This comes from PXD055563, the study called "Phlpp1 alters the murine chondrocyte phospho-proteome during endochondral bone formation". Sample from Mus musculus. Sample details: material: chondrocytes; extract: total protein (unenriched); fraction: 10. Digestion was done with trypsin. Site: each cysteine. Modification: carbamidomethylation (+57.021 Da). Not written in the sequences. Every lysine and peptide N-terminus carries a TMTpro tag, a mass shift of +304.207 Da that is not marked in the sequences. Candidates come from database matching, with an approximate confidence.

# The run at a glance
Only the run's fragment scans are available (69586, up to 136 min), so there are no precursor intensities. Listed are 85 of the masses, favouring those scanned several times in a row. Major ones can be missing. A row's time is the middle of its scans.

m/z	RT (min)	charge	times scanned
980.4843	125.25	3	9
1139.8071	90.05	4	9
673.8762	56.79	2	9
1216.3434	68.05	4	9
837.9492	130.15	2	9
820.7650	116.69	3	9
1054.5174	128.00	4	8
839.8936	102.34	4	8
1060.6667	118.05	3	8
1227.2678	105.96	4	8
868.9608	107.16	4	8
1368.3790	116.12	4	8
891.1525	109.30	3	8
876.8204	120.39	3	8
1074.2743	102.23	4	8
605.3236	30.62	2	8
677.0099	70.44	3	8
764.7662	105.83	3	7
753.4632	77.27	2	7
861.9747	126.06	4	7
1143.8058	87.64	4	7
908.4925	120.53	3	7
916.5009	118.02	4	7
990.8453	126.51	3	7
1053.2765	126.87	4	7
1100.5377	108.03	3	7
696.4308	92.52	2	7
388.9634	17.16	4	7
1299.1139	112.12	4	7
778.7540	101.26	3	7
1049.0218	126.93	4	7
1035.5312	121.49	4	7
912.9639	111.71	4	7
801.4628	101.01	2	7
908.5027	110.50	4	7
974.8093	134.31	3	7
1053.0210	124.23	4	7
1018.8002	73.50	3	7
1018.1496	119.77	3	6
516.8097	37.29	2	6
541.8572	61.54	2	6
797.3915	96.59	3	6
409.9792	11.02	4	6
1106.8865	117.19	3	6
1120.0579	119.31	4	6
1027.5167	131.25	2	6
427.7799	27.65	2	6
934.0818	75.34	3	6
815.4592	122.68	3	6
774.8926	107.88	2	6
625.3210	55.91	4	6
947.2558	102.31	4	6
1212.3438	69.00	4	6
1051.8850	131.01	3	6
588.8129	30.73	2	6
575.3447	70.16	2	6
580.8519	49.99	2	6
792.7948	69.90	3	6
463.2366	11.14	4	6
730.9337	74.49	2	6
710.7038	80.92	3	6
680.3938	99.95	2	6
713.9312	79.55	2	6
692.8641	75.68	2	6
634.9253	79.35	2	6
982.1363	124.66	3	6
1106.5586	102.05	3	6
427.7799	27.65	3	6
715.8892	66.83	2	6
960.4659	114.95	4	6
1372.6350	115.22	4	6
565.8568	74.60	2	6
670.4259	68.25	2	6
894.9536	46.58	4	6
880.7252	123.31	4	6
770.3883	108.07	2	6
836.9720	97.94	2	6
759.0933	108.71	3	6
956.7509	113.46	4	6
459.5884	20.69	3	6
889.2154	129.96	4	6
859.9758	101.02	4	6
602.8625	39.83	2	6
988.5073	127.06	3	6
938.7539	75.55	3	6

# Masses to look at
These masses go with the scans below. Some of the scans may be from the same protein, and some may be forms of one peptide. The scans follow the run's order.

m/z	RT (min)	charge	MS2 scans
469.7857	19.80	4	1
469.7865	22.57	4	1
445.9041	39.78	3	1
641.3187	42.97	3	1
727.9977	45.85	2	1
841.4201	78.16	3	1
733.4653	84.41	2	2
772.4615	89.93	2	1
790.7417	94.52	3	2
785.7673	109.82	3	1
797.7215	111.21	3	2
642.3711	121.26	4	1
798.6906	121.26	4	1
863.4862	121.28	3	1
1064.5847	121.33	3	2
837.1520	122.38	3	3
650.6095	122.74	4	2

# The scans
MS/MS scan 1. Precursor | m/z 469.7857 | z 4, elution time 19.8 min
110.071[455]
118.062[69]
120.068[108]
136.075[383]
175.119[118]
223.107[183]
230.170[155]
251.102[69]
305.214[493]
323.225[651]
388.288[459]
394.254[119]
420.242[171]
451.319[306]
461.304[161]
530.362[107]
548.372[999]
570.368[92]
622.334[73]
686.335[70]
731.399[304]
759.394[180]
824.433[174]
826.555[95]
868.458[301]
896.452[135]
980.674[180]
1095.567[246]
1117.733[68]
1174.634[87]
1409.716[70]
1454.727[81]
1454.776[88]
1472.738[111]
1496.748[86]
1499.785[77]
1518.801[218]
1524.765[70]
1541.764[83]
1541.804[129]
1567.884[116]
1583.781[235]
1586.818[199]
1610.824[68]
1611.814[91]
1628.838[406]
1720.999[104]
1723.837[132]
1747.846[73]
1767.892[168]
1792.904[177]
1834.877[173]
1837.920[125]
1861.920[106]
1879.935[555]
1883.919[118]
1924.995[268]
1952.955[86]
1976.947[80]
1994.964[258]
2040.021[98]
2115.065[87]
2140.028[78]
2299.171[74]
Ion assignments: 110.071 (imm H), 305.214 (intact tag), 451.319 (y1), 530.362 (y2-H2O), 548.372 (y2), 622.334 (b3), 731.399 (a4), 759.394 (b4), 868.458 (a5), 896.452 (b5), 980.674 (y3), 1117.733 (y4)
Hits:
- TESHHKPK (secure, 99%)

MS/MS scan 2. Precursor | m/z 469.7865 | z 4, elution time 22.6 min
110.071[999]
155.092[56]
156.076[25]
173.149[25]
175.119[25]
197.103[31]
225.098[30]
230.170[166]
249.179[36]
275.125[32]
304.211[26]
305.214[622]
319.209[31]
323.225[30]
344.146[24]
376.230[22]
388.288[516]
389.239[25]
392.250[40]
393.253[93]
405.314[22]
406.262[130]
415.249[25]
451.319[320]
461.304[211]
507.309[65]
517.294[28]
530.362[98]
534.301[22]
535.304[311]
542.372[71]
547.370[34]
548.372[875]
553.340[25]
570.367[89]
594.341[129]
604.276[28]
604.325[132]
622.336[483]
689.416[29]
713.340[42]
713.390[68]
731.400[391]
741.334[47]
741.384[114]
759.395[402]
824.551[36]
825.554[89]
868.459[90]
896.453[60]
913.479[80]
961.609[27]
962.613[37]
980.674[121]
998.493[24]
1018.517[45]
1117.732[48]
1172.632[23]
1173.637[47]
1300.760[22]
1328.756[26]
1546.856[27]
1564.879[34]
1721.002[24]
Same precursor as scan 1, but 3 min later. The peaks in common include that scan's b3, b4, b5, y1, y2, y3 and y4.
Ion assignments: 110.071 (imm H), 197.103 (int SH-CO), 225.098 (int SH), 275.125 (int HH), 305.214 (intact tag), 406.262 (b1), 451.319 (y1), 507.309 (a2), 517.294 (b2-H2O), 530.362 (y2-H2O), 535.304 (b2), 542.372 (int HK-CO), 548.372 (y2), 570.367 (int HK), 594.341 (a3), 604.325 (b3-H2O), 622.336 (b3), 731.400 (a4), 741.384 (b4-H2O), 759.395 (b4), 868.459 (a5), 896.453 (b5), 980.674 (y3), 1117.732 (y4), 1300.760 (a6), 1328.756 (b6)
Hits:
- TESHHKPK (secure, 99%)

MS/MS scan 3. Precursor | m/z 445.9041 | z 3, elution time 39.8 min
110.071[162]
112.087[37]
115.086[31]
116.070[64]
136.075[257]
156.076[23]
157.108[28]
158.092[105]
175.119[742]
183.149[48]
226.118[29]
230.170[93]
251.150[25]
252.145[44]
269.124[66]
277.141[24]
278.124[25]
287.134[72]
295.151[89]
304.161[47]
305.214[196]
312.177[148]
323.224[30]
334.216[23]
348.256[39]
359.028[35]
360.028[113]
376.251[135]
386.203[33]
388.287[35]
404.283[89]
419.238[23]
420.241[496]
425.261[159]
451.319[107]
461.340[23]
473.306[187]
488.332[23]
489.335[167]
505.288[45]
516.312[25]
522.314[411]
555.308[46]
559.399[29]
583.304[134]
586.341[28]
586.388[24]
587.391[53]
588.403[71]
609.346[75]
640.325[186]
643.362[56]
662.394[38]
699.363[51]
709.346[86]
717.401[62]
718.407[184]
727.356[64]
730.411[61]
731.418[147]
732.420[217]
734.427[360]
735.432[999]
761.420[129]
Ion assignments: 110.071 (imm H), 112.087 (imm R-NH3), 136.075 (imm Y), 157.108 (y1-H2O), 158.092 (y1-NH3), 175.119 (y1), 251.150 (int LH), 295.151 (y2-NH3), 305.214 (intact tag), 312.177 (y2), 420.241 (b1), 425.261 (y3), 505.288 (y4-NH3), 522.314 (y4), 555.308 (a2), 583.304 (b2), 609.346 (y5), 640.325 (b3), 699.363 (a4), 709.346 (b4-H2O), 727.356 (b4)
Hits:
- DYGSSPLHR (secure, 99%)

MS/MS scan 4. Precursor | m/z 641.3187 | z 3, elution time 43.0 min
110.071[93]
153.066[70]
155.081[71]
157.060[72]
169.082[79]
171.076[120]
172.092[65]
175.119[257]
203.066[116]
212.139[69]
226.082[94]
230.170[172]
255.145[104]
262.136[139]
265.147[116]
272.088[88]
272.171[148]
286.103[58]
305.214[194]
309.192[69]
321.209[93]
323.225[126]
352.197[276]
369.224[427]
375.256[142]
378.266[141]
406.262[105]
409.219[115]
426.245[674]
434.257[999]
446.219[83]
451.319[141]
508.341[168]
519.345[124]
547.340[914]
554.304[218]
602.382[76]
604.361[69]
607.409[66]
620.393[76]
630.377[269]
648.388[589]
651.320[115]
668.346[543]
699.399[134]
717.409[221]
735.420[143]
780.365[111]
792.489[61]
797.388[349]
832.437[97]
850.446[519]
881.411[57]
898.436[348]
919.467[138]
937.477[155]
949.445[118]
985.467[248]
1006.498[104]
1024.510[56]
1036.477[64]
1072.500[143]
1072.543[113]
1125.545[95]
Ion assignments: 155.081 (int GP), 175.119 (y1), 203.066 (int SD), 255.145 (y2-NH3), 272.171 (y2), 305.214 (intact tag), 352.197 (y3-NH3), 369.224 (y3), 406.262 (a1), 409.219 (y4-NH3), 426.245 (y4), 434.257 (b1), 519.345 (a2), 547.340 (b2), 554.304 (y5), 620.393 (a3), 630.377 (b3-H2O), 648.388 (b3), 651.320 (y6-NH3), 668.346 (y6), 717.409 (b4-H2O), 735.420 (b4), 780.365 (y7-NH3), 797.388 (y7), 832.437 (b5-H2O), 850.446 (b5), 881.411 (y8-NH3), 898.436 (y8), 919.467 (b6-H2O), 937.477 (b6), 985.467 (y9), 1006.498 (b7-H2O), 1024.510 (b7), 1072.500 (y10)
Hits:
- ELTSDSSTENQGPPR (secure, 99%)

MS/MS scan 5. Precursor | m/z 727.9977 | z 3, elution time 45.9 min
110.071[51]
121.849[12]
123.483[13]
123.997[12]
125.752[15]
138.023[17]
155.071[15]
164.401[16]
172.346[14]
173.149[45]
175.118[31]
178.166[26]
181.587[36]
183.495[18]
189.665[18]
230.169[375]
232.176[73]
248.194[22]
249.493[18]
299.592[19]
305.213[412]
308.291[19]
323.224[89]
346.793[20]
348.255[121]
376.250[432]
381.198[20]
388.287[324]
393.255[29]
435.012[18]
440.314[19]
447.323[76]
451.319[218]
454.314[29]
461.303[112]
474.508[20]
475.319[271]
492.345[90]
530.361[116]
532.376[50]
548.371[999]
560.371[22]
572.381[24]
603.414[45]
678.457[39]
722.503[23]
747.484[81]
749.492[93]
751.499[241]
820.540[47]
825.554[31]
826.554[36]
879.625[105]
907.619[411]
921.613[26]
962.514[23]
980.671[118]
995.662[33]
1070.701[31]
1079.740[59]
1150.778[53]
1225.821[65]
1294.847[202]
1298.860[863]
Ion assignments: -
Hits: no confident match

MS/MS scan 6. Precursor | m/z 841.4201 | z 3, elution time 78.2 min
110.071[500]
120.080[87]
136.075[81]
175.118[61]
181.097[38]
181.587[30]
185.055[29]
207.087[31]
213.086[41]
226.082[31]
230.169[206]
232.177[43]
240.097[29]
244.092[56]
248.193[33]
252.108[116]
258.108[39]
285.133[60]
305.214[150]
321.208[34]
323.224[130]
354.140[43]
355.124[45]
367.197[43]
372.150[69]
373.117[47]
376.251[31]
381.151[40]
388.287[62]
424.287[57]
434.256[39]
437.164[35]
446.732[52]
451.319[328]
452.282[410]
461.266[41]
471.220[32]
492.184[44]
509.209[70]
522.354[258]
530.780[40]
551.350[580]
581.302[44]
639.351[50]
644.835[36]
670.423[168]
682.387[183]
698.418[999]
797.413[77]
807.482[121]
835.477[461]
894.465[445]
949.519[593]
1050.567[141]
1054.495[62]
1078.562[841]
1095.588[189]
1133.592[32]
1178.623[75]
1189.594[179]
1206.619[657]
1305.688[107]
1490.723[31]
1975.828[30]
Ion assignments: 110.071 (imm H), 120.080 (imm F), 136.075 (imm Y), 213.086 (int PD), 226.082 (int NE-H2O), 240.097 (int EQ-H2O), 244.092 (int NE), 252.108 (int HN), 258.108 (int EQ), 285.133 (int FH), 305.214 (intact tag), 354.140 (int NEQ-H2O), 372.150 (int NEQ), 373.117 (int CPD), 381.151 (int HNE), 424.287 (a1), 451.319 (y1), 452.282 (b1), 471.220 (int NEQV), 509.209 (int HNEQ), 522.354 (y2), 530.780 (b6-H2O++), 551.350 (b2), 644.835 (b8-NH3++), 670.423 (a3), 682.387 (y3), 698.418 (b3), 797.413 (y4), 807.482 (a4), 835.477 (b4), 894.465 (y5), 949.519 (b5), 1050.567 (a6), 1054.495 (y6), 1078.562 (b6), 1178.623 (a7), 1189.594 (b7-NH3), 1206.619 (b7), 1305.688 (b8)
Hits:
- FVFHNEQVYCPDCAK (secure, 99%)

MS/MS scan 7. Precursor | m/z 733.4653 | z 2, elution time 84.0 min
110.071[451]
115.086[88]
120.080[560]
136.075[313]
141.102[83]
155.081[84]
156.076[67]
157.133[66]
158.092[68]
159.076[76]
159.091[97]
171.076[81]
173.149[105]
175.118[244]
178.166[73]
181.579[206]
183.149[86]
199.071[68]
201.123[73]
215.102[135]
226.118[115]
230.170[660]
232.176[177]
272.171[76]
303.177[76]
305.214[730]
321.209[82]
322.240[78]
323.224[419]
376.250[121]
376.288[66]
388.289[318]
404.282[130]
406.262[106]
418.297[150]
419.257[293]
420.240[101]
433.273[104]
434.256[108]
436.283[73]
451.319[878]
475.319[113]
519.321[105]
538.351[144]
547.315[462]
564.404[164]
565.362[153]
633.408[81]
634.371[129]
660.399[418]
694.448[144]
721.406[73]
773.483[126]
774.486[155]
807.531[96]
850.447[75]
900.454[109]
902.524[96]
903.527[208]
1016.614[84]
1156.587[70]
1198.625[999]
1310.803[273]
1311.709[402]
Ion assignments: 305.214 (intact tag), 419.257 (b1), 451.319 (y1), 519.321 (a2), 547.315 (b2), 564.404 (y2), 660.399 (b3), 773.483 (b4), 902.524 (b5)
Hits:
- NQLIELK (probable, 95%)

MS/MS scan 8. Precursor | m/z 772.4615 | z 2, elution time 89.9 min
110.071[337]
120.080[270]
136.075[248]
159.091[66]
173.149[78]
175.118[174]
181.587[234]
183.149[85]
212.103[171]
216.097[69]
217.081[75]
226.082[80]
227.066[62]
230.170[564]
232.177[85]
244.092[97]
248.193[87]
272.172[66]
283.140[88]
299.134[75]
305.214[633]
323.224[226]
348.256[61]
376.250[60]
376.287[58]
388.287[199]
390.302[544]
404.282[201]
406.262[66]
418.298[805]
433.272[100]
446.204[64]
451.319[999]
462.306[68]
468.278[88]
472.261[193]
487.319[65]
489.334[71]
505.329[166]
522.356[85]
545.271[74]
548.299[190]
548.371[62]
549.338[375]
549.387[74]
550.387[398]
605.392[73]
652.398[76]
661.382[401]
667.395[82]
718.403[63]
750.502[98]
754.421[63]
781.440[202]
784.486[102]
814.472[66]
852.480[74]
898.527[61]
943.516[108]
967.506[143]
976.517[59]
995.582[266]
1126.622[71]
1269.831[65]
Ion assignments: 120.080 (imm F), 299.134 (int PNS), 305.214 (intact tag), 390.302 (a1), 418.298 (b1), 446.204 (int PNSF), 451.319 (y1), 545.271 (int PNSFV), 549.338 (b2), 550.387 (y2), 784.486 (y4), 898.527 (y5), 976.517 (b6-H2O), 995.582 (y6), 1126.622 (y7)
Hits:
- IMPNSFVK (secure, 99%)
Looks chimeric with: VTFEADENENITVVK [z=3] - 505.329 (b2), 652.398 (b3), 750.502 (y4), 781.440 (b4), 852.480 (b5), 967.506 (b6)

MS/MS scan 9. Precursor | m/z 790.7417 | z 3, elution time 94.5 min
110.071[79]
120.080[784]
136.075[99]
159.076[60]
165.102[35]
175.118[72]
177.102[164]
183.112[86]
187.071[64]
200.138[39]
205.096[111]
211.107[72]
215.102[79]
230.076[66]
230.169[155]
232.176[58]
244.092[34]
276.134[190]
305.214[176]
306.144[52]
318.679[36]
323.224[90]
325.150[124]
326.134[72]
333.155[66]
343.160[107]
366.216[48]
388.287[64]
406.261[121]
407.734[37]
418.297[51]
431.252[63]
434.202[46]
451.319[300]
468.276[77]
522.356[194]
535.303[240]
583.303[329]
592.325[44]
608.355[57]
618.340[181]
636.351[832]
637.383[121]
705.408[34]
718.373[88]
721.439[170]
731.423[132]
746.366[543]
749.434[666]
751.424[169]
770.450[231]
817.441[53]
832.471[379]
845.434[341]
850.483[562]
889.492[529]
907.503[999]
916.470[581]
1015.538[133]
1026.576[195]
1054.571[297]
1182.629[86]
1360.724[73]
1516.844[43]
Ion assignments: 120.080 (imm F), 136.075 (imm Y), 230.076 (int N[+0.9840]GG), 244.092 (int GGE), 305.214 (intact tag), 325.150 (int EVN-H2O), 343.160 (int EVN), 451.319 (y1), 468.276 (b1), 522.356 (y2), 583.303 (b2), 637.383 (y3), 718.373 (a3), 746.366 (b3), 751.424 (y4), 817.441 (a4), 845.434 (b4), 916.470 (b5), 1015.538 (b6)
Hits:
- YDYVAVFN[+0.9840]GGEVNDAK (probable, 90%)

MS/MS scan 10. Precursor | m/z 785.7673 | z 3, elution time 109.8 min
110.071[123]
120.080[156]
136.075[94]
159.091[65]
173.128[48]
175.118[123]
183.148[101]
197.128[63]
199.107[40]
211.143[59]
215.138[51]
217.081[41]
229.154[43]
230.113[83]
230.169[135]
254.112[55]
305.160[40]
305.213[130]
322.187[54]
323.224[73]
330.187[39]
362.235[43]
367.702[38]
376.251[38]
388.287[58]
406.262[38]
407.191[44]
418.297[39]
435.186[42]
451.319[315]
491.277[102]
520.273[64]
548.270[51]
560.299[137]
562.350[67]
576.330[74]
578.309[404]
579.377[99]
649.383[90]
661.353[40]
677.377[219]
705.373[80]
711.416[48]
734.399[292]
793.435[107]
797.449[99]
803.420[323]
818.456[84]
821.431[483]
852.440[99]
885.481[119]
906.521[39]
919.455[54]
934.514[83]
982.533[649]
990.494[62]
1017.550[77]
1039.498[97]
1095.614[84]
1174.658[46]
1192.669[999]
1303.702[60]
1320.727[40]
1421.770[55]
Ion assignments: 120.080 (imm F), 136.075 (imm Y), 175.118 (y1), 183.148 (int PL-CO), 197.128 (int IT-H2O), 211.143 (int PL), 215.138 (int IT), 217.081 (int ES), 230.113 (int TQ), 305.160 (y2-NH3), 305.213 (intact tag), 322.187 (y2), 362.235 (b1), 435.186 (int PSSY), 491.277 (b2), 548.270 (int PSSYL), 560.299 (b3-H2O), 578.309 (b3), 649.383 (a4), 661.353 (int PSSYLI), 677.377 (b4), 711.416 (y5), 734.399 (b5), 793.435 (a6), 803.420 (b6-H2O), 821.431 (b6), 885.481 (y7), 906.521 (a7), 934.514 (b7), 982.533 (y8), 1017.550 (b8-H2O), 1095.614 (y9), 1174.658 (y10-H2O), 1192.669 (y10), 1303.702 (y11-NH3), 1320.727 (y11), 1421.770 (y12)
Hits:
- GESVGSITQPLPSSYLIFR (secure, 99%)

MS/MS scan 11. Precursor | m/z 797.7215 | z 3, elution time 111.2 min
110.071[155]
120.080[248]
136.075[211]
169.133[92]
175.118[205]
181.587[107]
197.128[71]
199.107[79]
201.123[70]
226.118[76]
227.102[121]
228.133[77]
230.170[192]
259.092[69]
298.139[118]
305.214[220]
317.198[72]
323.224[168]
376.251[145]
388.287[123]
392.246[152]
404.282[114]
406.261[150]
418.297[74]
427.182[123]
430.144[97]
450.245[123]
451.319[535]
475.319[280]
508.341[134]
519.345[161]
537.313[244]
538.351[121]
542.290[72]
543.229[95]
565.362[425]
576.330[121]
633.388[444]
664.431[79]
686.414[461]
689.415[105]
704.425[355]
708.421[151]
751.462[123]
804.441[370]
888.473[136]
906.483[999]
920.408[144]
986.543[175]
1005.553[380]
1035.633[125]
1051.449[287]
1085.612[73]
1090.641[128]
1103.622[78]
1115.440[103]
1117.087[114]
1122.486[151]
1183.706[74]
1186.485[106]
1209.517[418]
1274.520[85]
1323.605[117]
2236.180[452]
Ion assignments: 120.080 (imm F), 175.118 (y1), 305.214 (intact tag), 406.261 (b1), 450.245 (y3), 519.345 (b2), 633.388 (b3), 686.414 (b4-H2O), 704.425 (b4), 888.473 (b6-H2O), 906.483 (b6), 920.408 (y7-CH4SO), 1005.553 (b7), 1051.449 (y8-CH4SO), 1115.440 (y8), 1122.486 (y9-CH4SO), 1186.485 (y9), 1209.517 (y10-CH4SO)
Hits:
- TLNASDVLSAMEEM[+15.9949]EFQR (favoured, 70%)
- TLNASDVLSAM[+15.9949]EEMEFQR (outside chance, 25%)
Localization is not certain.

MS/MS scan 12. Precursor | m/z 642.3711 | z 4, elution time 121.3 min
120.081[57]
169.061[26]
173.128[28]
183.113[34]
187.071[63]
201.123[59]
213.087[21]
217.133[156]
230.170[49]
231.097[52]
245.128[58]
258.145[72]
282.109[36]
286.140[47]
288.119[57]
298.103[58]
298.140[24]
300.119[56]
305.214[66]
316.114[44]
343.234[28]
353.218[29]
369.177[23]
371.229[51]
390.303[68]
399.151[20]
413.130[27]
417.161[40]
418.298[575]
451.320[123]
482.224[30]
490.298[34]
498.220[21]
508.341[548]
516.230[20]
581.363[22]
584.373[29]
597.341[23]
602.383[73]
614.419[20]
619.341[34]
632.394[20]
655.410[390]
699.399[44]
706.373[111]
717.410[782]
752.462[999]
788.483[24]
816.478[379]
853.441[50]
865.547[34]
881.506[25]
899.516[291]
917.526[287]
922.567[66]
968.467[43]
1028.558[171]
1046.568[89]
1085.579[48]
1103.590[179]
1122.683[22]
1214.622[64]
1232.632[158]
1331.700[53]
Ion assignments: 120.081 (imm F), 169.061 (int EG-H2O), 173.128 (int VT-CO), 183.113 (int VT-H2O), 187.071 (int EG), 201.123 (int VT), 213.087 (int TE-H2O), 217.133 (int PF-CO), 231.097 (int TE), 245.128 (int PF), 258.145 (int SLG), 282.109 (int PSD-H2O), 286.140 (int GEV), 288.119 (int TEG), 298.103 (int EGE-H2O), 300.119 (int PSD), 305.214 (intact tag), 316.114 (int EGE), 371.229 (int ISLG), 390.303 (a1), 417.161 (int TEGE), 418.298 (b1), 451.320 (y1), 508.341 (y2), 584.373 (b3-H2O), 602.383 (b3), 655.410 (y3), 699.399 (b4-H2O), 717.410 (b4), 752.462 (y4), 788.483 (a5), 816.478 (b5), 865.547 (y5), 899.516 (b6-H2O), 917.526 (b6), 922.567 (y6), 1028.558 (b7-H2O), 1046.568 (b7), 1085.579 (b8-H2O), 1103.590 (b8), 1122.683 (y8), 1214.622 (b9-H2O), 1232.632 (b9), 1331.700 (b10)
Hits:
- LPSDVTEGEVISLGLPFGK (secure, 99%)

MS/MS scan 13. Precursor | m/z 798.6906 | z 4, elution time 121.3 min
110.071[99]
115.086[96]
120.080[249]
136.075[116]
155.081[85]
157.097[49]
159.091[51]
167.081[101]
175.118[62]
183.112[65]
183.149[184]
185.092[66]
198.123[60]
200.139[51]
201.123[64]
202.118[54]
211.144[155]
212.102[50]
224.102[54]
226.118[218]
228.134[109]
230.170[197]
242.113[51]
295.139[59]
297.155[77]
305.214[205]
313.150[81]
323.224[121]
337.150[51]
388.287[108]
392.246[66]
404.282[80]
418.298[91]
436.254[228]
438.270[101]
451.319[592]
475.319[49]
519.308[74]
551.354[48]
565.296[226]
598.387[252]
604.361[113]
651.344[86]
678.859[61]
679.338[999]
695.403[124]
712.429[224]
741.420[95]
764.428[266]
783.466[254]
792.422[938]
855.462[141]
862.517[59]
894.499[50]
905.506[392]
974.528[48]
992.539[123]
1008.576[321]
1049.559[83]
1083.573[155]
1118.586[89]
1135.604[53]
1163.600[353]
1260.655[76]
Ion assignments: 120.080 (imm F), 155.081 (int GP), 157.097 (int PS-CO), 167.081 (int PS-H2O), 183.112 (int LS-H2O), 183.149 (int PL-CO), 185.092 (int PS), 198.123 (int QP-CO), 200.139 (int NI-CO), 201.123 (int LS), 211.144 (int PL), 212.102 (int NP), 224.102 (int GPS-H2O), 226.118 (int QP), 228.134 (int NI), 242.113 (int GPS), 295.139 (int PSQ-H2O), 297.155 (int PQA), 305.214 (intact tag), 313.150 (int PSQ), 436.254 (b1), 438.270 (int NPLL), 451.319 (y1), 551.354 (int PLLNL), 565.296 (b2), 598.387 (y2), 651.344 (a3), 679.338 (b3), 695.403 (y3-NH3), 712.429 (y3), 764.428 (a4), 783.466 (y4), 792.422 (b4), 894.499 (y5-NH3), 905.506 (b5), 974.528 (b6-H2O), 992.539 (b6), 1008.576 (y6), 1049.559 (b7), 1135.604 (y19-NH3++), 1163.600 (b8), 1260.655 (b9)
Hits:
- MENILSGNPLLNLTGPSQPQANFK (secure, 99%)

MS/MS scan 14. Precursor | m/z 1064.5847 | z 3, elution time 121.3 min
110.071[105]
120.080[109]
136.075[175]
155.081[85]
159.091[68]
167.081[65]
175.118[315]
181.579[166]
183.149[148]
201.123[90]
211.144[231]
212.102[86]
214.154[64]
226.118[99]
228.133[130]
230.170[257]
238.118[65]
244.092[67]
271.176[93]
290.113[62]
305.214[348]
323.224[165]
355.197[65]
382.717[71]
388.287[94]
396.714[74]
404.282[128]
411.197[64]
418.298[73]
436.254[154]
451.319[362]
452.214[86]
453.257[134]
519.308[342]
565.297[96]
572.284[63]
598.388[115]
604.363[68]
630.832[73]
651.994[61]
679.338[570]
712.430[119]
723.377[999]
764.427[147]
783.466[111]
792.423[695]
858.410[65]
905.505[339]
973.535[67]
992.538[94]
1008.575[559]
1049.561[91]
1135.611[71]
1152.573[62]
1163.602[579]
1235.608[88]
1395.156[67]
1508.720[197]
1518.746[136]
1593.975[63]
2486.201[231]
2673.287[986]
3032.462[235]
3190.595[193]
The same neutral mass as scan 13, at another charge and at about the same time. The peaks in common include that scan's b6, b7, b8, y1, y2, y3, y4 and y6.
Ion assignments: 120.080 (imm F), 305.214 (intact tag), 411.197 (int PQAN), 436.254 (b1), 451.319 (y1), 565.297 (b2), 598.388 (y2), 679.338 (b3), 712.430 (y3), 764.427 (a4), 783.466 (y4), 792.423 (b4), 905.505 (b5), 992.538 (b6), 1008.575 (y6), 1049.561 (b7), 1135.611 (y19-NH3++), 1163.602 (b8)
Hits:
- MENILSGNPLLNLTGPSQPQANFK (secure, 99%)

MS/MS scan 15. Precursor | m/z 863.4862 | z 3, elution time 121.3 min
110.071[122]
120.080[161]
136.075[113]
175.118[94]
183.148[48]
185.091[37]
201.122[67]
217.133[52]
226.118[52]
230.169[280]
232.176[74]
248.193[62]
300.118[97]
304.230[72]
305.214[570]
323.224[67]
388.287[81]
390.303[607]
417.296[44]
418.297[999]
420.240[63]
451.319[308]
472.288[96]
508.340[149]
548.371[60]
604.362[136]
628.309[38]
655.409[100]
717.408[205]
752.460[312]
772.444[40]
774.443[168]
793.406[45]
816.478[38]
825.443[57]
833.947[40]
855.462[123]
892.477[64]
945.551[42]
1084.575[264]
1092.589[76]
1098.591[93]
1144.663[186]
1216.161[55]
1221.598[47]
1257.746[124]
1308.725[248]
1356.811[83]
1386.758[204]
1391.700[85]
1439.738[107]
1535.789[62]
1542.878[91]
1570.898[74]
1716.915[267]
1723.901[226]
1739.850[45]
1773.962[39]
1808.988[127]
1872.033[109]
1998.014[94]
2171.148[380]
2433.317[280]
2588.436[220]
Ion assignments: -
Hits: unidentified

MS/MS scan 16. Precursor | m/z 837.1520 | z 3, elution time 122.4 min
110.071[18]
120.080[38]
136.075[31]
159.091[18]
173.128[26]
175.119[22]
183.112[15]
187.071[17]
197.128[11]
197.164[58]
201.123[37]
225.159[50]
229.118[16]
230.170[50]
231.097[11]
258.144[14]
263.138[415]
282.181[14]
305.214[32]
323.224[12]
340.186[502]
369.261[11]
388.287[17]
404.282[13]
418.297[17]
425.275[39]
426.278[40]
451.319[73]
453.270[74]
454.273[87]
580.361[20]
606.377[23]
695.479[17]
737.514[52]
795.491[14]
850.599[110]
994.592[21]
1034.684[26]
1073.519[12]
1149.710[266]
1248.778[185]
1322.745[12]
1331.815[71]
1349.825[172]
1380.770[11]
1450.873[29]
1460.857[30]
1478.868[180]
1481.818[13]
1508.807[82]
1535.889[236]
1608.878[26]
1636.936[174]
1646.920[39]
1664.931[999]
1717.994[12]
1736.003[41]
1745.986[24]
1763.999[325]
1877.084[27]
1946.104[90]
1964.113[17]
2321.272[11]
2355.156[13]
Ion assignments: 120.080 (imm F), 173.128 (int VT-CO), 183.112 (int VT-H2O), 187.071 (int EG), 201.123 (int VT), 229.118 (int EV), 231.097 (int TE), 258.144 (int SLG), 263.138 (y2), 305.214 (intact tag), 369.261 (b1++), 737.514 (b1), 850.599 (b2), 1034.684 (b4), 1149.710 (b5), 1248.778 (b6), 1331.815 (b7-H2O), 1349.825 (b7), 1450.873 (a8), 1460.857 (b8-H2O), 1478.868 (b8), 1535.889 (b9), 1636.936 (a10), 1646.920 (b10-H2O), 1664.931 (b10), 1736.003 (a11), 1745.986 (b11-H2O), 1763.999 (b11), 1877.084 (b12), 1946.104 (b13-H2O), 1964.113 (b13)
Hits:
- KLPSDVTEGEVISLGLPF (secure, 99%)

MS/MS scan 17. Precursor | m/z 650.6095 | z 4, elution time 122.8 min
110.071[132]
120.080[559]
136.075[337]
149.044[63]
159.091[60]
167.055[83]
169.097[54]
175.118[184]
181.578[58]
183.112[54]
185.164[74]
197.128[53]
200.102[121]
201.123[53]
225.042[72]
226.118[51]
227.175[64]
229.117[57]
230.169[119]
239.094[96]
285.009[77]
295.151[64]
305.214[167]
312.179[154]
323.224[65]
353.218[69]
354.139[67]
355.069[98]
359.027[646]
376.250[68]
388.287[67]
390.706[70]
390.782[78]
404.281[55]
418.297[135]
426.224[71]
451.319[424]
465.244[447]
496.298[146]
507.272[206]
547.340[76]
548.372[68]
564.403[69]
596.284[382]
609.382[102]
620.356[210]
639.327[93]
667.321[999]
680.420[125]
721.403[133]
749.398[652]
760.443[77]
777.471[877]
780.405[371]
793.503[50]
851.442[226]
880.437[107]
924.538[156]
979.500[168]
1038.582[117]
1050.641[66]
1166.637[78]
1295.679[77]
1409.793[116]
Ion assignments: 110.071 (imm H), 120.080 (imm F), 169.097 (int PA), 175.118 (y1), 200.102 (int AQ), 201.123 (int VE-CO), 227.175 (int LL), 229.117 (int VE), 295.151 (y2-NH3), 305.214 (intact tag), 312.179 (y2), 353.218 (int PAIA), 465.244 (b1), 496.298 (y4), 596.284 (b2), 609.382 (y5), 639.327 (a3), 667.321 (b3), 680.420 (y6), 760.443 (y7-NH3), 777.471 (y7), 780.405 (b4), 851.442 (b5), 924.538 (y8), 979.500 (b6), 1038.582 (y9), 1166.637 (y10), 1295.679 (y11)
Hits:
- CMALAQLLVEQNFPAIAIHR (secure, 99%)

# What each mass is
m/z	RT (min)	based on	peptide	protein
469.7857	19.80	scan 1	TESHHKPK	Hist1h2af
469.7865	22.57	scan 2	TESHHKPK	Hist1h2af
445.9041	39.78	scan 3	DYGSSPLHR	Ptbp1
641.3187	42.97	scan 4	ELTSDSSTENQGPPR	Cttnbp2nl
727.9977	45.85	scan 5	unknown	-
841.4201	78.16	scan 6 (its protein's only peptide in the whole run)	FVFHNEQVYCPDCAK	Fhl1 (rests on one peptide)
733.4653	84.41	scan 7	NQLIELK	Pcolce2
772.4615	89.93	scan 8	IMPNSFVK	Pcolce2
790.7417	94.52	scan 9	YDYVAVFN[+0.9840]GGEVNDAK	Pcolce2
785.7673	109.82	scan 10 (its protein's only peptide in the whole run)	GESVGSITQPLPSSYLIFR	Osbpl5 (rests on one peptide)
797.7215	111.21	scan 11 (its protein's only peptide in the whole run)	TLNASDVLSAMEEM[+15.9949]EFQR (site uncertain)	Pole3 (rests on one peptide)
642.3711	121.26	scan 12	LPSDVTEGEVISLGLPFGK	Ptbp1
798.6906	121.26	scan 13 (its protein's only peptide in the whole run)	MENILSGNPLLNLTGPSQPQANFK	Cwc15 (rests on one peptide)
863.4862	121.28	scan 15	unknown	-
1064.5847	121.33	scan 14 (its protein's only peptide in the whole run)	MENILSGNPLLNLTGPSQPQANFK	Cwc15 (rests on one peptide)
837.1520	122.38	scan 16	KLPSDVTEGEVISLGLPF	Ptbp1
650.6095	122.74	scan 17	CMALAQLLVEQNFPAIAIHR	Ddx39a

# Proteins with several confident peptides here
- Scans 3, 12 and 16: 3 peptides of Polypyrimidine tract-binding protein 1 (Ptbp1, P17225). These scans cover residues 64-83 and 453-461 of its 555 residues.
- Scans 7, 8 and 9: 3 peptides of Procollagen C-endopeptidase enhancer 2 (Pcolce2, Q8R4W6). These scans cover residues 189-195, 209-224 and 389-396 of its 414 residues.